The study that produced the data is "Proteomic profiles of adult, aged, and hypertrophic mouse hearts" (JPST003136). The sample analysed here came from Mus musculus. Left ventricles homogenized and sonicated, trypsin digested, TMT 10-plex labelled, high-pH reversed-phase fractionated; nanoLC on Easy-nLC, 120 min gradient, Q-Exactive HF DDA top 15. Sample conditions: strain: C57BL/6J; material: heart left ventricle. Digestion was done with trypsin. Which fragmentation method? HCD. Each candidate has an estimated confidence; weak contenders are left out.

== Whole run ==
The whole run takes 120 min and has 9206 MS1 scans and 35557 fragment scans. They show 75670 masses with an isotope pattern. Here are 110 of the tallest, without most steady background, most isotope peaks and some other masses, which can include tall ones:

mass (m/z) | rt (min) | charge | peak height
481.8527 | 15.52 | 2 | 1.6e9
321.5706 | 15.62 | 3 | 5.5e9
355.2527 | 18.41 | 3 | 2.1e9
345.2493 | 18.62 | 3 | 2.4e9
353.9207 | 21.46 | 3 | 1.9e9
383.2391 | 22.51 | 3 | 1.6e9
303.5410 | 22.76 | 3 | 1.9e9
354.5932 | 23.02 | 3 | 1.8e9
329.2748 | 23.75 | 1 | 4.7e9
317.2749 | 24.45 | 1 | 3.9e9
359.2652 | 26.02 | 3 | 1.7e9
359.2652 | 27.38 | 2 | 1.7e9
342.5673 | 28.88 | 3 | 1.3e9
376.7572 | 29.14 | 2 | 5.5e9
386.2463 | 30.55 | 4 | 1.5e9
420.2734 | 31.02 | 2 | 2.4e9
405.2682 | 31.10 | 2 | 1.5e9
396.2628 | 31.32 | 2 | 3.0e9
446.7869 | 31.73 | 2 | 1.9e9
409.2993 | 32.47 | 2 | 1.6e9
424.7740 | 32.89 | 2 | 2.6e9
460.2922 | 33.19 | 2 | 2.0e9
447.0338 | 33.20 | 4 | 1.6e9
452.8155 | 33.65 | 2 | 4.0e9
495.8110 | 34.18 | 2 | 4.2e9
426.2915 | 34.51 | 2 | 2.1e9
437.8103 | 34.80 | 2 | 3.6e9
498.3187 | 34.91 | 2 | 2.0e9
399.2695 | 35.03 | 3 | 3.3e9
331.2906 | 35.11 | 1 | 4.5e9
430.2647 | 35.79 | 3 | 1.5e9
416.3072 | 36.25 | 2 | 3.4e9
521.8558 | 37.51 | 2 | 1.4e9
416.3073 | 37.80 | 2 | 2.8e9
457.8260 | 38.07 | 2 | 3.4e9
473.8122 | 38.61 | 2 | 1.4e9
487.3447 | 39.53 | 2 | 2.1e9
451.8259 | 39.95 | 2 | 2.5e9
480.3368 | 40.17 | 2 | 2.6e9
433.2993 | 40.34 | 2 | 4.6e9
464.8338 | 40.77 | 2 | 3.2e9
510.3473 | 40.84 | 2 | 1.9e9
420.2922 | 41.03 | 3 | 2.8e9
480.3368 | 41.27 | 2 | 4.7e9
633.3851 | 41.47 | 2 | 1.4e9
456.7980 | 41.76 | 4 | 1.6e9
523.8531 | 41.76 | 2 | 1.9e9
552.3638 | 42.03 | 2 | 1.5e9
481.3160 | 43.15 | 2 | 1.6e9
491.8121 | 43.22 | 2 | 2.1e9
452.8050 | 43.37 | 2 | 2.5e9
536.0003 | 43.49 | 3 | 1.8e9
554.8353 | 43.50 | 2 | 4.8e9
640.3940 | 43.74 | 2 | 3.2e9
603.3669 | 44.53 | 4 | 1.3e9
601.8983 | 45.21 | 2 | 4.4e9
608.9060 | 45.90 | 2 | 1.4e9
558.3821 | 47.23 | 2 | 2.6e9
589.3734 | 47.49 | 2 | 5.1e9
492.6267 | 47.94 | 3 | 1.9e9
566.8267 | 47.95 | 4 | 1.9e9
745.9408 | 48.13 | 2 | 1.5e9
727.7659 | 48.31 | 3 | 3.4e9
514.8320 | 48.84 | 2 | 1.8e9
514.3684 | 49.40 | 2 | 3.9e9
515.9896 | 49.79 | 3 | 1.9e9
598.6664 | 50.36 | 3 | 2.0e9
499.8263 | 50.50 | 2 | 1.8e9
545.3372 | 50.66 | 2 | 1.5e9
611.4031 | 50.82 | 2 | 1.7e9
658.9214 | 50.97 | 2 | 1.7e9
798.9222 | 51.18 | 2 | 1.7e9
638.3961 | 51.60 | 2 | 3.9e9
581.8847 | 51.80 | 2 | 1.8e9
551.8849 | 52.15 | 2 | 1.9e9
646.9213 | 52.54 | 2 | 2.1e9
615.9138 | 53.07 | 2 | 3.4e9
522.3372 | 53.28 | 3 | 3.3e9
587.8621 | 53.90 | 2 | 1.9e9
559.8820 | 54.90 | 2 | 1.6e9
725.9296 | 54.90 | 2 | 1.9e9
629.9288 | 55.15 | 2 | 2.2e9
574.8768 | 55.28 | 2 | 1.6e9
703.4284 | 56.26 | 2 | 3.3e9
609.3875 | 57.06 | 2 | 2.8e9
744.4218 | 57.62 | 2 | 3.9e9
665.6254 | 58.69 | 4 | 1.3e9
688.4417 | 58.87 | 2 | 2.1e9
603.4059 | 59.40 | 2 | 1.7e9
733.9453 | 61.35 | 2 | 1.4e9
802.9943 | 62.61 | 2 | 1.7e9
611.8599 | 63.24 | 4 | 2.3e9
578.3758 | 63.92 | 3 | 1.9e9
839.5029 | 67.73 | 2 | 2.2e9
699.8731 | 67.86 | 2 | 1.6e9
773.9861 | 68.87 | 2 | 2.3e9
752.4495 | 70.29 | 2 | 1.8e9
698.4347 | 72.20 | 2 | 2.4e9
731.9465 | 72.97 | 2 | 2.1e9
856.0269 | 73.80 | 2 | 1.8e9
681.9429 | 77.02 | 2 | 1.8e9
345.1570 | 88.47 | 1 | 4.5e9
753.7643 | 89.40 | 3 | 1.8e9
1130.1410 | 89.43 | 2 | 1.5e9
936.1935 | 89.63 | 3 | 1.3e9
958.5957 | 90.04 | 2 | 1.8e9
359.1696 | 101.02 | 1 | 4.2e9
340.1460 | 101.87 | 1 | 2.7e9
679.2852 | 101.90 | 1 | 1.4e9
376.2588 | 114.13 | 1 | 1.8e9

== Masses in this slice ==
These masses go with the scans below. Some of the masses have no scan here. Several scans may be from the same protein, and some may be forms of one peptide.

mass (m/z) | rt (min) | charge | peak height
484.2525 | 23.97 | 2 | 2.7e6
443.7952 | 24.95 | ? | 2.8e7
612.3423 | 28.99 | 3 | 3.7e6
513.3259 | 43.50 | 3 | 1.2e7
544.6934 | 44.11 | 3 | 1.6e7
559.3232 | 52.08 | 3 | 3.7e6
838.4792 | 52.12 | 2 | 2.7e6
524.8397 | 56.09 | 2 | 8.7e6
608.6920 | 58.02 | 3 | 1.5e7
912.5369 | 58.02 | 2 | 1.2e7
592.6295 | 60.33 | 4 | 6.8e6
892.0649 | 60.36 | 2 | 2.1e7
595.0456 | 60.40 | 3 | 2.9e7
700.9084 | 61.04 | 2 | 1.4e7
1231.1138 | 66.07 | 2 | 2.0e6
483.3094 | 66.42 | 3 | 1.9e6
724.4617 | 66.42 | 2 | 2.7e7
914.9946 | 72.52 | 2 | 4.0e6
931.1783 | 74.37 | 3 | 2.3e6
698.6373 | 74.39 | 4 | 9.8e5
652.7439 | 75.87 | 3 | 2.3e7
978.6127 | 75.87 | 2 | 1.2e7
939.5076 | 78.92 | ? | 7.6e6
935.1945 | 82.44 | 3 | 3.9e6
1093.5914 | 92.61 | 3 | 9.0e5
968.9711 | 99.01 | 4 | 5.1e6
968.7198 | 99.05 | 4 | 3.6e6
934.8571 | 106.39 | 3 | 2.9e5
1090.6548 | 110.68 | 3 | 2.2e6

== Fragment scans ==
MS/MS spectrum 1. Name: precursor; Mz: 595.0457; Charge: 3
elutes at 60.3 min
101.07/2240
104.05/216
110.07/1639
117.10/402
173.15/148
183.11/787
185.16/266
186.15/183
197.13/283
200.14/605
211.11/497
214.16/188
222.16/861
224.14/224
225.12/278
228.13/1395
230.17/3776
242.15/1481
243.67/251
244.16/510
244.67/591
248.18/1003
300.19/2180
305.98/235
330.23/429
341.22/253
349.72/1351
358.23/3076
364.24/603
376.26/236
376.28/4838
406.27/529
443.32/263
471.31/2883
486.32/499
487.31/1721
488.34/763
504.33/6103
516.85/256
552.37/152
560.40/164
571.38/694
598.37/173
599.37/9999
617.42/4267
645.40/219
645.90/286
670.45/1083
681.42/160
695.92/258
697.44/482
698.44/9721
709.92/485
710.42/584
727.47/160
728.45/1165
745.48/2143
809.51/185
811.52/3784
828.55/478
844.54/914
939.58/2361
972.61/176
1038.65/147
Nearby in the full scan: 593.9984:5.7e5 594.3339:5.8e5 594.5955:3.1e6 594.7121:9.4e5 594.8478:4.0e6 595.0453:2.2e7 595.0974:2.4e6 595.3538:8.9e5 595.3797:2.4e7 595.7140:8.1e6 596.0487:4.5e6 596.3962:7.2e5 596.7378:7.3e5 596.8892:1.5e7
Peak labels: 376.28 -> y1 +K(+229.16); 504.33 -> y2 +Q; 617.42 -> y3 +L; 745.48 -> y4 +Q; 844.54 -> y5 +V; 972.61 -> y6 +Q; 358.23 -> b1 +(+229.16)-Q; 471.31 -> b2 +I; 599.37 -> b3 +Q; 698.44 -> b4 +V; 811.52 -> b5 +L; 939.58 -> b6 +Q; 1038.65 -> b7 +V; 486.32 -> y2-H2O; 487.31 -> y2-NH3; 244.16 -> y2-NH3++; 727.47 -> y4-H2O; 728.45 -> y4-NH3; 681.42 -> b4-NH3; 330.23 -> a1; 443.32 -> a2; 571.38 -> a3; 670.45 -> a4; 200.14 -> internal-QV-CO; 214.16 -> internal-IQ-CO; 228.13 -> internal-QV; 242.15 -> internal-IQ; 341.22 -> internal-IQV; 101.07 -> Imm-Q; 230.17 -> tag ion
Matches:
1. (+229.16)-QIQVLQVQLQK(+229.16) 0.99

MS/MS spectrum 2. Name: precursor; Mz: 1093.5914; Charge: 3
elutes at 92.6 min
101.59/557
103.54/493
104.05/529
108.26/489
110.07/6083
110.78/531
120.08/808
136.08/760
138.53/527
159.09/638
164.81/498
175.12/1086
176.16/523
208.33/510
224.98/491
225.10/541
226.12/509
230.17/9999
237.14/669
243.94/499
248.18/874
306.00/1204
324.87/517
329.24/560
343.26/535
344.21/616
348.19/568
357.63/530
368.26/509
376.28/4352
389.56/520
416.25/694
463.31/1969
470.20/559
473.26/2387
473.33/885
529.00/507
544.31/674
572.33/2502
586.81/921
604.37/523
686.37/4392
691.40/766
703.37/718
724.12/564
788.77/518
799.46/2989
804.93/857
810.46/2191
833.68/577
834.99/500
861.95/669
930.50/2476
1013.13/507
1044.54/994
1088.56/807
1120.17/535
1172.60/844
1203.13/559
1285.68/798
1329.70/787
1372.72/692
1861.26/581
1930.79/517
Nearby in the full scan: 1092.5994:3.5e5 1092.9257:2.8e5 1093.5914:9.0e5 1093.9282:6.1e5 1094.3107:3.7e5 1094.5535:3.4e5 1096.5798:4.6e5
Peak labels: 376.28 -> y1 +K(+229.16); 463.31 -> y2 +S; 810.46 -> y5 +AFE; 1088.56 -> y7 +YD; 1329.70 -> y9 +QL; 344.21 -> b1 +(+229.16)-N; 473.26 -> b2 +E; 572.33 -> b3 +V; 686.37 -> b4 +N; 799.46 -> b5 +I; 930.50 -> b6 +M; 1044.54 -> b7 +N; 1172.60 -> b8 +Q; 1285.68 -> b9 +L; 1372.72 -> b10 +S; 804.93 -> b12++ +HV; 861.95 -> b13++ +N; 225.10 -> internal-SH; 237.14 -> internal-HV; 104.05 -> Imm-M; 110.07 -> Imm-H; 120.08 -> Imm-F; 136.08 -> Imm-Y; 230.17 -> tag ion
Matches:
1. (+229.16)-NEVNIMNQLSHVNLIQLYDAFESK(+229.16) isolated at M+1 0.90

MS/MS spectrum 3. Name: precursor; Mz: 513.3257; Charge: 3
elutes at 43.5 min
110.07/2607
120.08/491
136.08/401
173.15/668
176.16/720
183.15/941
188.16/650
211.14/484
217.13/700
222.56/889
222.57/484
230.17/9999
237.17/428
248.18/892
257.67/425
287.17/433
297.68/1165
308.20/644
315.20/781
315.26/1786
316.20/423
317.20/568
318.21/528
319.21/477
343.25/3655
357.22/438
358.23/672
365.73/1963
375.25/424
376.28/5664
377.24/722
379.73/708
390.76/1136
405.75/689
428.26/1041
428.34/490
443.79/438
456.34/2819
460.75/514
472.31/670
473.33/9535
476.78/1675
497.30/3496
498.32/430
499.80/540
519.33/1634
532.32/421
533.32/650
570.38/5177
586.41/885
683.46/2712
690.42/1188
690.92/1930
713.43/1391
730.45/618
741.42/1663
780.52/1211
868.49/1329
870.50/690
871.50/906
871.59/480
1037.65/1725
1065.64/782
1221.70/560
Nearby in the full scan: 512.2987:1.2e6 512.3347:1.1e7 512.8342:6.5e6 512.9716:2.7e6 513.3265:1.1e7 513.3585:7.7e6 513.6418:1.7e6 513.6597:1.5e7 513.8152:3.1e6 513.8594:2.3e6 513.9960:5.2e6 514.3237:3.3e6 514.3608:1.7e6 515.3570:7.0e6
Peak labels: 376.28 -> y1 +K(+229.16); 473.33 -> y2 +P; 237.17 -> y2++; 586.41 -> y3 +L; 683.46 -> y4 +P; 780.52 -> y5 +P; 390.76 -> y5++; 358.23 -> b2 +(+229.16)-GA; 257.67 -> b3++ +R; 379.73 -> b5++ +PF; 428.26 -> b6++ +P; 476.78 -> b7++ +P; 1065.64 -> b8 +L; 533.32 -> b8++; 497.30 -> b3-NH3; 297.68 -> b4-NH3++; 741.42 -> b5-NH3; 1037.65 -> a8; 308.20 -> internal-PPL; 120.08 -> Imm-F; 230.17 -> tag ion
Matches:
1. (+229.16)-GARPFPPLPK(+229.16) 0.99

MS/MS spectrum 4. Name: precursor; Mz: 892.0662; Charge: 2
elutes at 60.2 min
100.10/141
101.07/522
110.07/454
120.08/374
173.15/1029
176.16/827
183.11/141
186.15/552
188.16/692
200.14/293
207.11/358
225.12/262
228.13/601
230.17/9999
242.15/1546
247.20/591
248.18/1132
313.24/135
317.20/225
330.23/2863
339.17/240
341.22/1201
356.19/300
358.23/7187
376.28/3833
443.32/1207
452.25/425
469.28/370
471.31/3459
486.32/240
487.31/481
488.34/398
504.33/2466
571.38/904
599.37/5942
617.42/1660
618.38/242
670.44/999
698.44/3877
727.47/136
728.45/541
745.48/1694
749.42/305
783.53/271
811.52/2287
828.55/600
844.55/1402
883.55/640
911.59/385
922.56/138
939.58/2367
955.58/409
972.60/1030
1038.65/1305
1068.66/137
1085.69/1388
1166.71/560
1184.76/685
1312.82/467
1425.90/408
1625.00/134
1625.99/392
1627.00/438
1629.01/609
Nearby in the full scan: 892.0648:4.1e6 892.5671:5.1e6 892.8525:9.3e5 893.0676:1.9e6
The same neutral mass as scan 1, in a different charge state and at about the same time. Shared peaks include that scan's b6, b7, y1, y2, y3, y4, y5 and y6.
Peak labels: 376.28 -> y1 +K(+229.16); 504.33 -> y2 +Q; 617.42 -> y3 +L; 745.48 -> y4 +Q; 844.55 -> y5 +V; 972.60 -> y6 +Q; 1085.69 -> y7 +L; 1184.76 -> y8 +V; 1312.82 -> y9 +Q; 1425.90 -> y10 +I; 358.23 -> b1 +(+229.16)-Q; 471.31 -> b2 +I; 599.37 -> b3 +Q; 698.44 -> b4 +V; 811.52 -> b5 +L; 939.58 -> b6 +Q; 1038.65 -> b7 +V; 1166.71 -> b8 +Q; 486.32 -> y2-H2O; 487.31 -> y2-NH3; 727.47 -> y4-H2O; 728.45 -> y4-NH3; 955.58 -> y6-NH3; 1068.66 -> y7-NH3; 922.56 -> b6-NH3; 330.23 -> a1; 443.32 -> a2; 571.38 -> a3; 670.44 -> a4; 783.53 -> a5; 911.59 -> a6; 883.55 -> p-NH3++; 200.14 -> internal-QV-CO; 228.13 -> internal-QV; 242.15 -> internal-IQ; 341.22 -> internal-IQV; 356.19 -> internal-QVQ; 469.28 -> internal-QVLQ; 101.07 -> Imm-Q; 230.17 -> tag ion
Matches:
1. (+229.16)-QIQVLQVQLQK(+229.16) 0.99

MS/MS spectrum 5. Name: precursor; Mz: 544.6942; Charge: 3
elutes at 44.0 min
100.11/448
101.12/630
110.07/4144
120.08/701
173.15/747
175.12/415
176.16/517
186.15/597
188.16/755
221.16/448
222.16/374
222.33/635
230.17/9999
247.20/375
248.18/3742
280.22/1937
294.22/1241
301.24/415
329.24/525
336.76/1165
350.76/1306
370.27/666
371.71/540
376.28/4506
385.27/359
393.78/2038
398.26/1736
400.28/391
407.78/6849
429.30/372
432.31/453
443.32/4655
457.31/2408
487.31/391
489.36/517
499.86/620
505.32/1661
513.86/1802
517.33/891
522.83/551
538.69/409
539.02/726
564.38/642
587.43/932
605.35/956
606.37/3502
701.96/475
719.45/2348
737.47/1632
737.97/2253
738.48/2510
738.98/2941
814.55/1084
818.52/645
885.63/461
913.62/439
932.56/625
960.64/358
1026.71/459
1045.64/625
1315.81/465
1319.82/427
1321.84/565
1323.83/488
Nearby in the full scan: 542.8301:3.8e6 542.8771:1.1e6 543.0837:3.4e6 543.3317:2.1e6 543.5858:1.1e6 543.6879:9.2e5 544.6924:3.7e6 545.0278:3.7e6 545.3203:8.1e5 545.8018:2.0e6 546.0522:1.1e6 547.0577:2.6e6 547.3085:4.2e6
Peak labels: 376.28 -> y1 +K(+229.16); 505.32 -> y2 +E; 606.37 -> y3 +T; 719.45 -> y4 +L; 818.52 -> y5 +V; 932.56 -> y6 +N; 1045.64 -> y7 +L; 587.43 -> b1 +(+229.16)-K(+229.16); 294.22 -> b1++; 350.76 -> b2++ +L; 814.55 -> b3 +N; 407.78 -> b3++; 913.62 -> b4 +V; 457.31 -> b4++; 1026.71 -> b5 +L; 513.86 -> b5++; 564.38 -> b6++ +T; 487.31 -> y2-H2O; 885.63 -> a4; 538.69 -> p-H2O+++; 539.02 -> p-NH3+++; 230.17 -> tag ion
Matches:
1. (+229.16)-K(+229.16)LNVLTEK(+229.16) 0.99

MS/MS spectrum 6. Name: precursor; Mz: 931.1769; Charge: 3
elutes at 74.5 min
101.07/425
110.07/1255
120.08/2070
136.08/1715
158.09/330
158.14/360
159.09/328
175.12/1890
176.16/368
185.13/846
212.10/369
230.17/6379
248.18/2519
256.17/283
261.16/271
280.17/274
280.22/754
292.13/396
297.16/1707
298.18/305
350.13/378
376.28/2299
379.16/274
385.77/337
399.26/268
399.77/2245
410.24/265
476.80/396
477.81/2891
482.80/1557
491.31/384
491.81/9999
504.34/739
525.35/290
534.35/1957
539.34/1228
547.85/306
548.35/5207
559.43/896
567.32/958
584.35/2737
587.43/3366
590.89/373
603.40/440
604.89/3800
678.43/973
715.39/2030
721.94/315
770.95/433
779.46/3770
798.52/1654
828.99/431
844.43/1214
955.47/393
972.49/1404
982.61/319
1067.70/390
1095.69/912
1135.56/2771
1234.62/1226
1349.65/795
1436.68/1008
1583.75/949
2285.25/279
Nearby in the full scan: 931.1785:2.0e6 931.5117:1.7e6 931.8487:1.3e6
Peak labels: 175.12 -> y1 +R; 584.35 -> y5; 715.39 -> y6 +M; 844.43 -> y7 +E; 972.49 -> y8 +Q; 1135.56 -> y9 +Y; 1234.62 -> y10 +V; 1349.65 -> y11 +D; 1436.68 -> y12 +S; 1583.75 -> y13 +F; 587.43 -> b1 +(+229.16)-K(+229.16); 798.52 -> b3 +PN; 399.77 -> b3++; 982.61 -> b5 +PS; 491.81 -> b5++; 1095.69 -> b6 +L; 548.35 -> b6++; 604.89 -> b7++ +L; 678.43 -> b8++ +F; 721.94 -> b9++ +S; 779.46 -> b10++ +D; 828.99 -> b11++ +V; 158.09 -> y1-NH3; 567.32 -> y5-NH3; 955.47 -> y8-NH3; 482.80 -> b5-H2O++; 539.34 -> b6-H2O++; 770.95 -> b10-NH3++; 559.43 -> a1; 1067.70 -> a6; 212.10 -> internal-PN; 261.16 -> internal-LF; 280.17 -> internal-PSL-H2O; 292.13 -> internal-YQ; 297.16 -> internal-PAQ; 298.18 -> internal-PSL; 350.13 -> internal-FSD; 410.24 -> internal-PAQL; 101.07 -> Imm-Q; 120.08 -> Imm-F; 136.08 -> Imm-Y; 230.17 -> tag ion
Matches:
1. (+229.16)-K(+229.16)PNPSLLFSDVYQEMPAQLR 0.99

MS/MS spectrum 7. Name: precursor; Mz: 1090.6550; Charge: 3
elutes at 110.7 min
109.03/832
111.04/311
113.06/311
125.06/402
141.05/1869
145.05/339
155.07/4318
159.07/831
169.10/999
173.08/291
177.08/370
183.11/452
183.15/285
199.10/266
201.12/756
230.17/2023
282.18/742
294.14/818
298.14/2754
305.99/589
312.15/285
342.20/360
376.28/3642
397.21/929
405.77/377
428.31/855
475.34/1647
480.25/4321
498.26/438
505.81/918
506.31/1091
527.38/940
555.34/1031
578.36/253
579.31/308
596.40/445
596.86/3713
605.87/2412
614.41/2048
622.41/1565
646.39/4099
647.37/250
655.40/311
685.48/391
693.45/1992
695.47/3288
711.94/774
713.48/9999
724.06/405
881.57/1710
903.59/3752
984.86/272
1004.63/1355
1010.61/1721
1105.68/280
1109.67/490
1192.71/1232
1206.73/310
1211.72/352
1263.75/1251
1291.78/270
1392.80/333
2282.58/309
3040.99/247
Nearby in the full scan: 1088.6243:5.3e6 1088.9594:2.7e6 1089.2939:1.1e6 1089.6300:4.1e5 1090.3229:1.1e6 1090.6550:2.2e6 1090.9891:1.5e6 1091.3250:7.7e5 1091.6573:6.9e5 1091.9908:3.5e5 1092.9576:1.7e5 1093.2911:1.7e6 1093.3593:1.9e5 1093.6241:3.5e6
Peak labels: 376.28 -> y1 +K(+229.16); 475.34 -> y2 +V; 622.41 -> y3 +F; 693.45 -> y4 +A; 903.59 -> y6 +PI; 1004.63 -> y7 +T; 1105.68 -> y8 +T; 1206.73 -> y9 +T; 1263.75 -> y10 +G; 1392.80 -> y11 +E; 428.31 -> b2 +(+229.16)-VV; 527.38 -> b3 +V; 614.41 -> b4 +S; 713.48 -> b5 +V; 881.57 -> b7 +PA; 1010.61 -> b8 +E; 1109.67 -> b9 +V; 596.40 -> b4-H2O; 695.47 -> b5-H2O; 1192.71 -> b10-H2O; 1291.78 -> b11-H2O; 685.48 -> a5; 169.10 -> internal-PA; 183.11 -> internal-VT-H2O; 201.12 -> internal-VT; 282.18 -> internal-PIA; 298.14 -> internal-PAE; 342.20 -> internal-LLD; 397.21 -> internal-VPAE; 498.26 -> internal-PAEVT; 230.17 -> tag ion
Matches:
1. (+229.16)-VVVSVPAEVTVILLDIEGTTTPIAFVK(+229.16) isolated at M+1 0.99

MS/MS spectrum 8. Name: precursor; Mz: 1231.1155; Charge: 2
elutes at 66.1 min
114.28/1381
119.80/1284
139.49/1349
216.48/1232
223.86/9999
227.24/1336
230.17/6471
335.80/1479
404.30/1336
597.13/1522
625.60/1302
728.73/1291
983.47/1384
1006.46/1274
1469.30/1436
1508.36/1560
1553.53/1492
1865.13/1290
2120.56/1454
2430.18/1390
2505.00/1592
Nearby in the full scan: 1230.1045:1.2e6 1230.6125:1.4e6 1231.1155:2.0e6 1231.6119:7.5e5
Peak labels: no ion series assigned
Matches: not identified

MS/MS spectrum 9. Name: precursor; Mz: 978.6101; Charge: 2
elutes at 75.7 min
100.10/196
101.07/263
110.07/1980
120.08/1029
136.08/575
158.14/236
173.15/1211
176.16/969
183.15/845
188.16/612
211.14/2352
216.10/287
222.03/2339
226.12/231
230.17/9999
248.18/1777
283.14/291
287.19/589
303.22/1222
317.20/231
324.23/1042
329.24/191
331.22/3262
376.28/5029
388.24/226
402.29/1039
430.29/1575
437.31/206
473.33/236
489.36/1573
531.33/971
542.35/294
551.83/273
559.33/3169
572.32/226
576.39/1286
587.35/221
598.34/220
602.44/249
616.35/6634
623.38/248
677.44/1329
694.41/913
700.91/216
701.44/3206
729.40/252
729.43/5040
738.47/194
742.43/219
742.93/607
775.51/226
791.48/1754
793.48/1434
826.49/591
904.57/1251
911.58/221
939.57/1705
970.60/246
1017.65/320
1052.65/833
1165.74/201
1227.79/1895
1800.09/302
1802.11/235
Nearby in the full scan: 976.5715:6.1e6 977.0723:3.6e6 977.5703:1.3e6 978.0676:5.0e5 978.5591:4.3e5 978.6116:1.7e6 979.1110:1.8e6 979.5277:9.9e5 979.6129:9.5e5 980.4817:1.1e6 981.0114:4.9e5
Peak labels: 376.28 -> y1 +K(+229.16); 489.36 -> y2 +L; 576.39 -> y3 +S; 677.44 -> y4 +T; 791.48 -> y5 +N; 904.57 -> y6 +I; 1017.65 -> y7 +I; 1227.79 -> y9 +PL; 331.22 -> b1 +(+229.16)-T; 430.29 -> b2 +V; 559.33 -> b3 +E; 616.35 -> b4 +G; 729.43 -> b5 +L; 826.49 -> b6 +P; 939.57 -> b7 +L; 1052.65 -> b8 +I; 1165.74 -> b9 +I; 598.34 -> b4-H2O; 303.22 -> a1; 402.29 -> a2; 531.33 -> a3; 701.44 -> a5; 911.58 -> a7; 183.15 -> internal-LP-CO; 211.14 -> internal-LP; 216.10 -> internal-NT; 324.23 -> internal-LPL; 437.31 -> internal-LPLI; 230.17 -> tag ion
Matches:
1. (+229.16)-TVEGLPLIINTSLK(+229.16) 0.99

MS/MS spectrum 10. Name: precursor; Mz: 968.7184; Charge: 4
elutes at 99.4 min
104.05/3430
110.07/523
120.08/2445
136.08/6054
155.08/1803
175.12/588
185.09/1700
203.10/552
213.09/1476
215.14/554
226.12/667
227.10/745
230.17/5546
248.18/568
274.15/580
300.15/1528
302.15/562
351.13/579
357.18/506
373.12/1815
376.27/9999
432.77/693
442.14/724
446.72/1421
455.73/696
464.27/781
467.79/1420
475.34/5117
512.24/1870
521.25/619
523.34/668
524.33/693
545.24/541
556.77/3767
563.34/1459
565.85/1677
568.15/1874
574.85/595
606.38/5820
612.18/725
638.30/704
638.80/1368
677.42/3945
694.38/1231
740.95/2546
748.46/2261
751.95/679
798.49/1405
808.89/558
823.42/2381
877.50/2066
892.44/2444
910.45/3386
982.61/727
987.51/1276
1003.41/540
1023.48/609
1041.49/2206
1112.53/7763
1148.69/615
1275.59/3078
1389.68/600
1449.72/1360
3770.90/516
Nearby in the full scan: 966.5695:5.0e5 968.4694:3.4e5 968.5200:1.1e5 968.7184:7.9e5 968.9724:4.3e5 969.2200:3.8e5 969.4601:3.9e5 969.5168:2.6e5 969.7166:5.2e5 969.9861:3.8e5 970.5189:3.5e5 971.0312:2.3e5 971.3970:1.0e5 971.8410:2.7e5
Peak labels: 376.27 -> y1 +K(+229.16); 475.34 -> y2 +V; 606.38 -> y3 +M; 677.42 -> y4 +A; 748.46 -> y5 +A; 877.50 -> y6 +E; 1449.72 -> y11; 464.27 -> b2 +(+229.16)-AY; 563.34 -> b3 +V; 694.38 -> b4 +M; 823.42 -> b5 +E; 910.45 -> b6 +S; 1041.49 -> b7 +M; 1112.53 -> b8 +A; 1275.59 -> b9 +Y; 892.44 -> b6-H2O; 1023.48 -> b7-H2O; 155.08 -> internal-PG; 185.09 -> internal-PD-CO; 213.09 -> internal-PD; 215.14 -> internal-LT; 226.12 -> internal-QP; 302.15 -> internal-PGF; 357.18 -> internal-LDQ; 373.12 -> internal-PDC(+57.02); 104.05 -> Imm-M; 120.08 -> Imm-F; 136.08 -> Imm-Y; 230.17 -> tag ion
Matches:
1. (+229.16)-AYVMESMAYLTSGMLDQPGFPDC(+57.02)SIEAAMVK(+229.16) isolated at M+1 0.90
2. (+229.16)-AYVMESMAYLTSGMLDQ(+0.98)PGFPDC(+57.02)SIEAAMVK(+229.16) 0.05

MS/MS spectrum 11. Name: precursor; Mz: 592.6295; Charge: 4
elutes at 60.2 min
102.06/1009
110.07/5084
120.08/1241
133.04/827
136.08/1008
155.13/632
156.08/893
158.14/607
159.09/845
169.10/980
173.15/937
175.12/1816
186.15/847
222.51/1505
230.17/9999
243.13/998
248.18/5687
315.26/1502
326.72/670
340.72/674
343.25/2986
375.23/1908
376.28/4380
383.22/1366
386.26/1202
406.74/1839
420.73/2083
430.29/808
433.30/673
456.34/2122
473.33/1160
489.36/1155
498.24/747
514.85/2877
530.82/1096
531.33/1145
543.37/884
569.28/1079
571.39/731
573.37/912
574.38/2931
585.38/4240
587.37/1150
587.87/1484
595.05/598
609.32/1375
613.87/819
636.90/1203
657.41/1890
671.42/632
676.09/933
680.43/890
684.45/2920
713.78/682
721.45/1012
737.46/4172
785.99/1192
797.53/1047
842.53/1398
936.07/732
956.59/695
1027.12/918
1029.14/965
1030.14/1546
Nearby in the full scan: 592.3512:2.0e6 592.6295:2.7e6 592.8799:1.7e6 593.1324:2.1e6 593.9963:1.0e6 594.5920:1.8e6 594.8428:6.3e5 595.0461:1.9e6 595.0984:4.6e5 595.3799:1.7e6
Peak labels: 376.28 -> y1 +K(+229.16); 574.38 -> y3 +PT; 514.85 -> y5++ +PK(+229.16); 571.39 -> y6++ +L; 433.30 -> y7+++ +R; 785.99 -> y10++ +SGE; 842.53 -> y11++ +L; 595.05 -> y12+++ +V; 956.59 -> y13++ +E; 343.25 -> b1 +(+229.16)-L; 456.34 -> b2 +L; 585.38 -> b3 +E; 684.45 -> b4 +V; 797.53 -> b5 +L; 613.87 -> b9++; 315.26 -> a1; 102.06 -> Imm-E; 230.17 -> tag ion
Matches:
1. (+229.16)-LLEVLSGERLPK(+229.16)PTK(+229.16) 0.99

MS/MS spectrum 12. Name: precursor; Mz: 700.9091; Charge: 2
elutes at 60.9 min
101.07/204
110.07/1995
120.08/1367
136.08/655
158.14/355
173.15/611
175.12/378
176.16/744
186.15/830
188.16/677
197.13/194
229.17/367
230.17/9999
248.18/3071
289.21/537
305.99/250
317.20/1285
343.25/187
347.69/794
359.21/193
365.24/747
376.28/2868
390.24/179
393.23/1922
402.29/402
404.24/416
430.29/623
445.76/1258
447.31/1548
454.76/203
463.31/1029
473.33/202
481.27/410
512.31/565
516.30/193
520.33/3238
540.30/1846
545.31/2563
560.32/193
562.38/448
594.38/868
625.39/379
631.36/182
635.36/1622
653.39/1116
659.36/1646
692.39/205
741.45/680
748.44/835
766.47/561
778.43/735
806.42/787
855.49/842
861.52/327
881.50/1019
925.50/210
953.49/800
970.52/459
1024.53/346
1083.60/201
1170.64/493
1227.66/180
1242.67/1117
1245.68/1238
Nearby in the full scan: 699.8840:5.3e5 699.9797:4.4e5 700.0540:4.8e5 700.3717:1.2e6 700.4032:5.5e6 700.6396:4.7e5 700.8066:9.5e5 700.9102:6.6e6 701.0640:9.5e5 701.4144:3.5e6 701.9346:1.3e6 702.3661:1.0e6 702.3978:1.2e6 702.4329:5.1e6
Peak labels: 376.28 -> y1 +K(+229.16); 463.31 -> y2 +S; 520.33 -> y3 +G; 635.36 -> y4 +N(+0.98); 748.44 -> y5 +L; 861.52 -> y6 +I; 393.23 -> b1 +(+229.16)-Y; 540.30 -> b2 +F; 653.39 -> b3 +I; 766.47 -> b4 +L; 881.50 -> b5 +N(+0.98); 365.24 -> a1; 512.31 -> a2; 625.39 -> a3; 120.08 -> Imm-F; 136.08 -> Imm-Y; 230.17 -> tag ion
Matches:
1. (+229.16)-YFILN(+0.98)GSK(+229.16) 0.95
Apparently also in the isolation window: (+229.16)-SLDNFFAK(+229.16), charge 2, m/z 700.40; its peaks: 430.29 -> b2; 447.31 -> y2; 545.31 -> b3; 594.38 -> y3; 659.36 -> b4; 741.45 -> y4; 806.42 -> b5; 855.49 -> y5; 953.49 -> b6; 970.52 -> y6; 1024.53 -> b7; 1083.60 -> y7

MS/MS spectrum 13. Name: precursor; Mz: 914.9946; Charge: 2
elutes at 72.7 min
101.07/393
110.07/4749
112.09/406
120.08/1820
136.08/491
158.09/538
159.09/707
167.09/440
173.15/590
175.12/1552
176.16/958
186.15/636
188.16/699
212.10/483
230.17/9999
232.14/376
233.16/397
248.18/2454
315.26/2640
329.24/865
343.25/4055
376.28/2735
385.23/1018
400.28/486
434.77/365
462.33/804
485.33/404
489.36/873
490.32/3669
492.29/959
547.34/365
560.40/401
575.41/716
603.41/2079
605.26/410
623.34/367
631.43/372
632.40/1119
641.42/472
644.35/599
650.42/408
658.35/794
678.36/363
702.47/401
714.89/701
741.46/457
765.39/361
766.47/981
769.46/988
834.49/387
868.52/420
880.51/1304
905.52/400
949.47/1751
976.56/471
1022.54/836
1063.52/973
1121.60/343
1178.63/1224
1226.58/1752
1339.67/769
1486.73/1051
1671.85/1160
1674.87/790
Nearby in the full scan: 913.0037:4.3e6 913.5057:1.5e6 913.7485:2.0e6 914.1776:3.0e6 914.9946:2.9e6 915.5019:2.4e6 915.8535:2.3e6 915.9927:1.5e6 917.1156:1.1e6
Peak labels: 175.12 -> y1 +R; 232.14 -> y2 +G; 492.29 -> y4 +FL; 678.36 -> y6 +GE; 765.39 -> y7 +S; 949.47 -> y9 +PS; 1063.52 -> y10 +N; 1226.58 -> y11 +Y; 1339.67 -> y12 +I; 1486.73 -> y13 +F; 343.25 -> b1 +(+229.16)-L; 490.32 -> b2 +F; 603.41 -> b3 +I; 766.47 -> b4 +Y; 880.51 -> b5 +N; 158.09 -> y1-NH3; 315.26 -> a1; 462.33 -> a2; 575.41 -> a3; 605.26 -> internal-PSSGEF; 112.09 -> Imm-R-NH3; 120.08 -> Imm-F; 136.08 -> Imm-Y; 230.17 -> tag ion
Matches:
1. (+229.16)-LFIYNPSSGEFLGR 0.99
Apparently also in the isolation window: (+229.16)-VAFTGSTEVGHLIQVAAGSSNLK(+229.16), charge 3, m/z 915.52; its peaks: 376.28 -> y1; 400.28 -> b2; 489.36 -> y2; 547.34 -> b3; 834.49 -> y6; 905.52 -> y7; 976.56 -> y8; 1022.54 -> b8; 1121.60 -> b9; 1178.63 -> b10

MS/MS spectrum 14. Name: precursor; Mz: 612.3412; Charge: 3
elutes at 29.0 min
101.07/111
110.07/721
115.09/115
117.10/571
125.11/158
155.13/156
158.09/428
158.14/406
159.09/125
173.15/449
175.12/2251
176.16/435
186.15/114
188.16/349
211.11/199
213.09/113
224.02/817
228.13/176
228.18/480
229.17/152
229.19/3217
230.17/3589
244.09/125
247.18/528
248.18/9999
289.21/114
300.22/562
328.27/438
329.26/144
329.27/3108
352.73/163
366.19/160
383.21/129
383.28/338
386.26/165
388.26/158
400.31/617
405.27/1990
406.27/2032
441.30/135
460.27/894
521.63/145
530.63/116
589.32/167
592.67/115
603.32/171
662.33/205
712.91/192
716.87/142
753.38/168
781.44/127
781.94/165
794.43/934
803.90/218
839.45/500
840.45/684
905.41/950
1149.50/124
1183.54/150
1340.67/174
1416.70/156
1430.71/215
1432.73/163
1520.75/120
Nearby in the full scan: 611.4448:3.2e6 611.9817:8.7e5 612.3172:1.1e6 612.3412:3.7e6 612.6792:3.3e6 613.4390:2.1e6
Peak labels: no ion series assigned
Matches: no reliable match

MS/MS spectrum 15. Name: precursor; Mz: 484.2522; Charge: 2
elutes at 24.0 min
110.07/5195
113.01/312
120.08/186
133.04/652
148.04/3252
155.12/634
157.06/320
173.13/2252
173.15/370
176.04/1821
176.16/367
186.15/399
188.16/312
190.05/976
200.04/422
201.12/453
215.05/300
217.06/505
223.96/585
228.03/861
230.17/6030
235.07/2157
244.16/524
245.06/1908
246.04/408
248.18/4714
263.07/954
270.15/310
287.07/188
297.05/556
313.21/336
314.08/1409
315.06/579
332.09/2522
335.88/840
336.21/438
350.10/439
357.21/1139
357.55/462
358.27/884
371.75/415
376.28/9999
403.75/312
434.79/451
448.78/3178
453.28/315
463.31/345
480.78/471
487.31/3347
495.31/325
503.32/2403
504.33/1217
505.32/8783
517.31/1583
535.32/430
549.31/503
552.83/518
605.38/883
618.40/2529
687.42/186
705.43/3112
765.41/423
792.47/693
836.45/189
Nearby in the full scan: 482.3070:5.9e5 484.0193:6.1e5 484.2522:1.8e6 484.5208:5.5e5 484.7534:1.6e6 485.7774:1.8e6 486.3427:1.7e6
Peak labels: no ion series assigned
Matches: unassigned

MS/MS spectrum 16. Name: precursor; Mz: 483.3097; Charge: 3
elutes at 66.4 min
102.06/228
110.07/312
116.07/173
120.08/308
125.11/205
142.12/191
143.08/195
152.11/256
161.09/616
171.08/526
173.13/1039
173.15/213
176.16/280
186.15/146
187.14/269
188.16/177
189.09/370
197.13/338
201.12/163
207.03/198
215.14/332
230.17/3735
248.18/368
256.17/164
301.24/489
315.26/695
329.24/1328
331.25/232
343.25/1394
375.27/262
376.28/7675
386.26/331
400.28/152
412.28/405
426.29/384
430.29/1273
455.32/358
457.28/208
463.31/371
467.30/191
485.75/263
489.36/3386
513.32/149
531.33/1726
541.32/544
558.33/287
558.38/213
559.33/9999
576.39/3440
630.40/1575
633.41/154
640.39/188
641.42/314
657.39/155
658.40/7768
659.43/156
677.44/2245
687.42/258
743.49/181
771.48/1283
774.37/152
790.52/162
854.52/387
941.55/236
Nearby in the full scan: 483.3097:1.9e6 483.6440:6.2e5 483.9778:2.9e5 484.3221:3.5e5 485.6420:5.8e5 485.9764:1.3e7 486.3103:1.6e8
Peak labels: 376.28 -> y1 +K(+229.16); 489.36 -> y2 +L; 576.39 -> y3 +S; 677.44 -> y4 +T; 790.52 -> y5 +L; 343.25 -> b1 +(+229.16)-I; 430.29 -> b2 +S; 559.33 -> b3 +E; 658.40 -> b4 +V; 771.48 -> b5 +L; 558.38 -> y3-H2O; 659.43 -> y4-H2O; 412.28 -> b2-H2O; 541.32 -> b3-H2O; 640.39 -> b4-H2O; 854.52 -> b6-H2O; 941.55 -> b7-H2O; 315.26 -> a1; 531.33 -> a3; 630.40 -> a4; 743.49 -> a5; 161.09 -> internal-TS-CO; 171.08 -> internal-TS-H2O; 173.13 -> internal-SL-CO; 187.14 -> internal-LT-CO; 189.09 -> internal-TS; 197.13 -> internal-LT-H2O; 201.12 -> internal-SL; 215.14 -> internal-LT; 102.06 -> Imm-E; 230.17 -> tag ion
Matches:
1. (+229.16)-ISEVLTSLK(+229.16) 0.99

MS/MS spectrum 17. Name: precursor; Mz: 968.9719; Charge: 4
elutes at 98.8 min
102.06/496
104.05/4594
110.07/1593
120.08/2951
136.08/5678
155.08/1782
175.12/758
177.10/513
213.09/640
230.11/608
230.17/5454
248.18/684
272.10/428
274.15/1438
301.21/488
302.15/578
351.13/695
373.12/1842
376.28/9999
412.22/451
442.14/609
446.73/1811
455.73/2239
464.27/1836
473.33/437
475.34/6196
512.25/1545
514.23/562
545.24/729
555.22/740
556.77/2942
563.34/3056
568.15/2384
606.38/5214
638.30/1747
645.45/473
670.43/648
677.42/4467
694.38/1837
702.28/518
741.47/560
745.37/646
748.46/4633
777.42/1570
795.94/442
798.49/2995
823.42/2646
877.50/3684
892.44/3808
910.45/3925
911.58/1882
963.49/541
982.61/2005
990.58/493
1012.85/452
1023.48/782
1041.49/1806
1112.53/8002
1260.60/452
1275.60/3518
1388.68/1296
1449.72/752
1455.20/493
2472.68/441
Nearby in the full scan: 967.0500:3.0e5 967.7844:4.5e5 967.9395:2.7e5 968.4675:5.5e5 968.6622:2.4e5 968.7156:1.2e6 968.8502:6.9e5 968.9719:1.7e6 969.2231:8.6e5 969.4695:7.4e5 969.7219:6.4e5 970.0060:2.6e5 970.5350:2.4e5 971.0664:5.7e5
Peak labels: 376.28 -> y1 +K(+229.16); 475.34 -> y2 +V; 606.38 -> y3 +M; 677.42 -> y4 +A; 748.46 -> y5 +A; 877.50 -> y6 +E; 990.58 -> y7 +I; 1449.72 -> y11; 301.21 -> b1 +(+229.16)-A; 464.27 -> b2 +Y; 563.34 -> b3 +V; 694.38 -> b4 +M; 823.42 -> b5 +E; 910.45 -> b6 +S; 1041.49 -> b7 +M; 1112.53 -> b8 +A; 1275.60 -> b9 +Y; 1388.68 -> b10 +L; 892.44 -> b6-H2O; 1023.48 -> b7-H2O; 155.08 -> internal-PG; 213.09 -> internal-PD; 302.15 -> internal-GML; 373.12 -> internal-PDC(+57.02); 514.23 -> internal-PGFPD; 702.28 -> internal-PDC(+57.02)SIE; 102.06 -> Imm-E; 104.05 -> Imm-M; 120.08 -> Imm-F; 136.08 -> Imm-Y; 230.17 -> tag ion
Matches:
1. (+229.16)-AYVMESMAYLTSGMLDQPGFPDC(+57.02)SIEAAMVK(+229.16) isolated at M+2 0.98

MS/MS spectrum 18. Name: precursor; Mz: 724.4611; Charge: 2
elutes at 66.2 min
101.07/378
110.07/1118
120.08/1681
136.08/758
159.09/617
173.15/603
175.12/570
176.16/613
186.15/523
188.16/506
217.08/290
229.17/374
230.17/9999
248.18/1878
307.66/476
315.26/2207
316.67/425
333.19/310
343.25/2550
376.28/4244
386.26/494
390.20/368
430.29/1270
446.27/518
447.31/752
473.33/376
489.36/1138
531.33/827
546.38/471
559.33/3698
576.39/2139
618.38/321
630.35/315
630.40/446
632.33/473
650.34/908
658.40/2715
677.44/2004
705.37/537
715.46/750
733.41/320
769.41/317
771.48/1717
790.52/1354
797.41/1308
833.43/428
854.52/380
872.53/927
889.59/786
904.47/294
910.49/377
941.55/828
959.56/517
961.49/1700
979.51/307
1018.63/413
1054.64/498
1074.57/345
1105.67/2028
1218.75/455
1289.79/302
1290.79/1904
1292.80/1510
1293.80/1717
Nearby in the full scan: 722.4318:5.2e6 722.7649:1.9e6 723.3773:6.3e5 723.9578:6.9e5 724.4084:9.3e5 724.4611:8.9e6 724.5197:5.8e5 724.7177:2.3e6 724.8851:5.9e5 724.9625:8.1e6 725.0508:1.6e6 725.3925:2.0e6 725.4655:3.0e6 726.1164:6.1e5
The same neutral mass as scan 16, at another charge and at about the same time. Shared peaks include scan 16's b3, b4, b5, y1, y2, y3, y4 and y5.
Peak labels: 376.28 -> y1 +K(+229.16); 489.36 -> y2 +L; 576.39 -> y3 +S; 677.44 -> y4 +T; 790.52 -> y5 +L; 889.59 -> y6 +V; 1018.63 -> y7 +E; 1105.67 -> y8 +S; 343.25 -> b1 +(+229.16)-I; 430.29 -> b2 +S; 559.33 -> b3 +E; 658.40 -> b4 +V; 771.48 -> b5 +L; 872.53 -> b6 +T; 959.56 -> b7 +S; 854.52 -> b6-H2O; 941.55 -> b7-H2O; 1054.64 -> b8-H2O; 315.26 -> a1; 531.33 -> a3; 630.40 -> a4; 715.46 -> p-H2O++; 217.08 -> internal-SE; 230.17 -> tag ion
Matches:
1. (+229.16)-ISEVLTSLK(+229.16) 0.99

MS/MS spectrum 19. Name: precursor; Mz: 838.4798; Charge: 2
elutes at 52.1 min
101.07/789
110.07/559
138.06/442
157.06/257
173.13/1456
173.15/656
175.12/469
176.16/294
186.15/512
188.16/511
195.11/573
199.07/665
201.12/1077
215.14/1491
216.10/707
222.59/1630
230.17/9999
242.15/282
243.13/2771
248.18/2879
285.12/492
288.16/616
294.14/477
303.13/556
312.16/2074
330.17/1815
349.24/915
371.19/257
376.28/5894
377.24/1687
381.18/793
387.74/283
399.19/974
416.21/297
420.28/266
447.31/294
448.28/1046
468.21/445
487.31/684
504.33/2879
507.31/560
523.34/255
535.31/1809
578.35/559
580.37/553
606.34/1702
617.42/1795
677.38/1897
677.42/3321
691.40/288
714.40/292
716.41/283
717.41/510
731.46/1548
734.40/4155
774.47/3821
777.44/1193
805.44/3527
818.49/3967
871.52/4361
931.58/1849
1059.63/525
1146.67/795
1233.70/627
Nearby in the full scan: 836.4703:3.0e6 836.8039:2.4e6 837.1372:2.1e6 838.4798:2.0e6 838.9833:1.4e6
Peak labels: 376.28 -> y1 +K(+229.16); 523.34 -> y2 +F; 580.37 -> y3 +G; 677.42 -> y4 +P; 774.47 -> y5 +P; 871.52 -> y6 +P; 377.24 -> b1 +(+229.16)-F; 448.28 -> b2 +A; 535.31 -> b3 +S; 606.34 -> b4 +A; 677.38 -> b5 +A; 734.40 -> b6 +G; 805.44 -> b7 +A; 349.24 -> a1; 420.28 -> a2; 507.31 -> a3; 578.35 -> a4; 777.44 -> a7; 230.17 -> tag ion
Matches:
1. (+229.16)-FASAAGAPPPGFK(+229.16) 0.99

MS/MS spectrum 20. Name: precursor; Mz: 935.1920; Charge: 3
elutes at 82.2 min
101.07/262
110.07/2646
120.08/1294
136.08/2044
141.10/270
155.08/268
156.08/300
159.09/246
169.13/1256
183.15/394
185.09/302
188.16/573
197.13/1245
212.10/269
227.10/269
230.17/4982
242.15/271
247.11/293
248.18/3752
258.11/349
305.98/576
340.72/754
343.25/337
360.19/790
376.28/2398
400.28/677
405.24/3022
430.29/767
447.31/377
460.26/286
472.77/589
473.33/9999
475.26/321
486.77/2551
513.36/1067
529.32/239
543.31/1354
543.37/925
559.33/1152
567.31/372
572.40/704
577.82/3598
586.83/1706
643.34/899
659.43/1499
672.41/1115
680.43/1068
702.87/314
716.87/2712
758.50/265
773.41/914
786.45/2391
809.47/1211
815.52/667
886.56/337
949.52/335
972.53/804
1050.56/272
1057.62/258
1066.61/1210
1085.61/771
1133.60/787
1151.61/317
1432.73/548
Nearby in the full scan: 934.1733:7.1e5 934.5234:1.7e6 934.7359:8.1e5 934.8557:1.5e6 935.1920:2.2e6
Peak labels: no ion series assigned
Matches: not identified

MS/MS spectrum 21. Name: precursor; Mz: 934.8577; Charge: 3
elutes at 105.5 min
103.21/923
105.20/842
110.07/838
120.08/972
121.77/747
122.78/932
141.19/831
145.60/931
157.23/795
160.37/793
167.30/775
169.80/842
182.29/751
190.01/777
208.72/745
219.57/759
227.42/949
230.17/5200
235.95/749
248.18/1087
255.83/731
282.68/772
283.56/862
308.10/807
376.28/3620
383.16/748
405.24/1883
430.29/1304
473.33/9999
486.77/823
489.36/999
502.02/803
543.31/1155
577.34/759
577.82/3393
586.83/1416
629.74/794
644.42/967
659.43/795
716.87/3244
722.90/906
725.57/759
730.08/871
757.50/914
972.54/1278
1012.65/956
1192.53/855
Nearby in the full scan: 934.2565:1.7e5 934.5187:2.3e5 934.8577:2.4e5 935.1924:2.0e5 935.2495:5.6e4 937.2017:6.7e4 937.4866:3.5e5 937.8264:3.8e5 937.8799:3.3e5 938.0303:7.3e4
Peak labels: 376.28 -> y1 +K(+229.16); 473.33 -> y2 +P; 972.54 -> b6; 486.77 -> b6++; 543.31 -> b7++ +L; 577.82 -> y8-NH3++
Matches:
1. (+229.16)-MNRIIDLIPDGYPQISC(+57.02)LPK(+229.16) isolated at M+1 0.60
2. something else 0.40

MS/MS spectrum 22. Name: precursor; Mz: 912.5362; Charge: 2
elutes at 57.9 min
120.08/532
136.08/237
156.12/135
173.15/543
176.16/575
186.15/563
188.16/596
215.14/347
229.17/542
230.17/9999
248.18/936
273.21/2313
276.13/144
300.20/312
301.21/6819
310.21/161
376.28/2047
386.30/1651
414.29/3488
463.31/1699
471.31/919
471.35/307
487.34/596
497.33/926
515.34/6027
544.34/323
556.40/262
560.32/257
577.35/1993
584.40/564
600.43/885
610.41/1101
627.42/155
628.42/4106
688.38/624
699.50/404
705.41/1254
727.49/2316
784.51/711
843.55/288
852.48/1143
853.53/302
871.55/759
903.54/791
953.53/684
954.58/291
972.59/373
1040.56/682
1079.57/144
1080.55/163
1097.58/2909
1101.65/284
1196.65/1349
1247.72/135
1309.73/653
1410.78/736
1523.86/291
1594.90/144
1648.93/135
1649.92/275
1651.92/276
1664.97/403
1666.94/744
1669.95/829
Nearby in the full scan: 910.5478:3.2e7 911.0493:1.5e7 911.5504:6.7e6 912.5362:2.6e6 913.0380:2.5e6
Peak labels: 376.28 -> y1 +K(+229.16); 463.31 -> y2 +S; 577.35 -> y3 +N; 705.41 -> y4 +Q; 852.48 -> y5 +F; 953.53 -> y6 +T; 1040.56 -> y7 +S; 1097.58 -> y8 +G; 1196.65 -> y9 +V; 1309.73 -> y10 +L; 1410.78 -> y11 +T; 1523.86 -> y12 +I; 301.21 -> b1 +(+229.16)-A; 414.29 -> b2 +I; 515.34 -> b3 +T; 628.42 -> b4 +L; 727.49 -> b5 +V; 784.51 -> b6 +G; 871.55 -> b7 +S; 972.59 -> b8 +T; 1247.72 -> b10 +FQ; 560.32 -> y3-NH3; 688.38 -> y4-NH3; 1079.57 -> y8-H2O; 1080.55 -> y8-NH3; 497.33 -> b3-H2O; 610.41 -> b4-H2O; 853.53 -> b7-H2O; 954.58 -> b8-H2O; 1101.65 -> b9-H2O; 273.21 -> a1; 386.30 -> a2; 487.34 -> a3; 600.43 -> a4; 699.50 -> a5; 843.55 -> a7; 903.54 -> p-H2O++; 215.14 -> internal-IT; 276.13 -> internal-FQ; 120.08 -> Imm-F; 230.17 -> tag ion
Matches:
1. (+229.16)-AITLVGSTFQNSK(+229.16) 0.99

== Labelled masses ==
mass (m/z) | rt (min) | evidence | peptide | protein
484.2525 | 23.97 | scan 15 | unassigned | -
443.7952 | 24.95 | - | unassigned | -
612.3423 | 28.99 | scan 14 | unassigned | -
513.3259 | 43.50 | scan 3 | (+229.16)-GARPFPPLPK(+229.16) | Mylk3
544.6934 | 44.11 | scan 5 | (+229.16)-K(+229.16)LNVLTEK(+229.16) | Mylk3
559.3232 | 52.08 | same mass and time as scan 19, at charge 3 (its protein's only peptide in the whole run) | (+229.16)-FASAAGAPPPGFK(+229.16) | Saraf (rests on one peptide)
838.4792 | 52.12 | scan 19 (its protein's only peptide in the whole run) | (+229.16)-FASAAGAPPPGFK(+229.16) | Saraf (rests on one peptide)
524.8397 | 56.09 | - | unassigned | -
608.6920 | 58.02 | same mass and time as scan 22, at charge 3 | (+229.16)-AITLVGSTFQNSK(+229.16) | Mylk3
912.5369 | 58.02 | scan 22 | (+229.16)-AITLVGSTFQNSK(+229.16) | Mylk3
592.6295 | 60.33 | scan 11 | (+229.16)-LLEVLSGERLPK(+229.16)PTK(+229.16) | Sptbn1
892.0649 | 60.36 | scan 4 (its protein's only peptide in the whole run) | (+229.16)-QIQVLQVQLQK(+229.16) | Slmap (rests on one peptide)
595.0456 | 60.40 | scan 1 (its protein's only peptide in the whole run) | (+229.16)-QIQVLQVQLQK(+229.16) | Slmap (rests on one peptide)
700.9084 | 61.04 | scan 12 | (+229.16)-YFILN(+0.98)GSK(+229.16) | Acad9
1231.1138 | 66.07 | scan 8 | unassigned | -
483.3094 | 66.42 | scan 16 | (+229.16)-ISEVLTSLK(+229.16) | Mylk3
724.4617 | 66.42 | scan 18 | (+229.16)-ISEVLTSLK(+229.16) | Mylk3
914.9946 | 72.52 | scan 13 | (+229.16)-LFIYNPSSGEFLGR | Atp1b3
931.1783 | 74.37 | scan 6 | (+229.16)-K(+229.16)PNPSLLFSDVYQEMPAQLR | Bckdha
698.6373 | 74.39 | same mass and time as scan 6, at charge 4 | (+229.16)-K(+229.16)PNPSLLFSDVYQEMPAQLR | Bckdha
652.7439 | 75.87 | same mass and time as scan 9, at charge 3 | (+229.16)-TVEGLPLIINTSLK(+229.16) | Mylk3
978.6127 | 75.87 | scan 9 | (+229.16)-TVEGLPLIINTSLK(+229.16) | Mylk3
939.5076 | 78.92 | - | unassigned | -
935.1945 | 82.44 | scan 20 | unassigned | -
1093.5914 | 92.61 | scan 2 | (+229.16)-NEVNIMNQLSHVNLIQLYDAFESK(+229.16) isolated at M+1 | Mylk3
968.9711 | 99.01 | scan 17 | (+229.16)-AYVMESMAYLTSGMLDQPGFPDC(+57.02)SIEAAMVK(+229.16) isolated at M+2 | Acad9
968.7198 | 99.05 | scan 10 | (+229.16)-AYVMESMAYLTSGMLDQPGFPDC(+57.02)SIEAAMVK(+229.16) isolated at M+1 | Acad9
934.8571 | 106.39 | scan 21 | (+229.16)-MNRIIDLIPDGYPQISC(+57.02)LPK(+229.16) isolated at M+1 (uncertain) | Atp1b3, if the peptide is right
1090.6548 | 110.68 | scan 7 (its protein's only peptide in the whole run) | (+229.16)-VVVSVPAEVTVILLDIEGTTTPIAFVK(+229.16) isolated at M+1 | Enoph1 (rests on one peptide)

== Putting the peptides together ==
- Scans 2, 3, 5, 9, 16, 18 and 22: 6 peptides of Myosin light chain kinase 3 (Mylk3, Q3UIZ8). These scans cover residues 31-38, 127-139, 204-217, 271-279, 372-381 and 535-558 of its 795 residues.
- Scans 10, 12 and 17: 2 peptides of Complex I assembly factor ACAD9, mitochondrial (Acad9, Q8JZN5). These scans cover residues 208-215 and 357-387 of its 625 residues.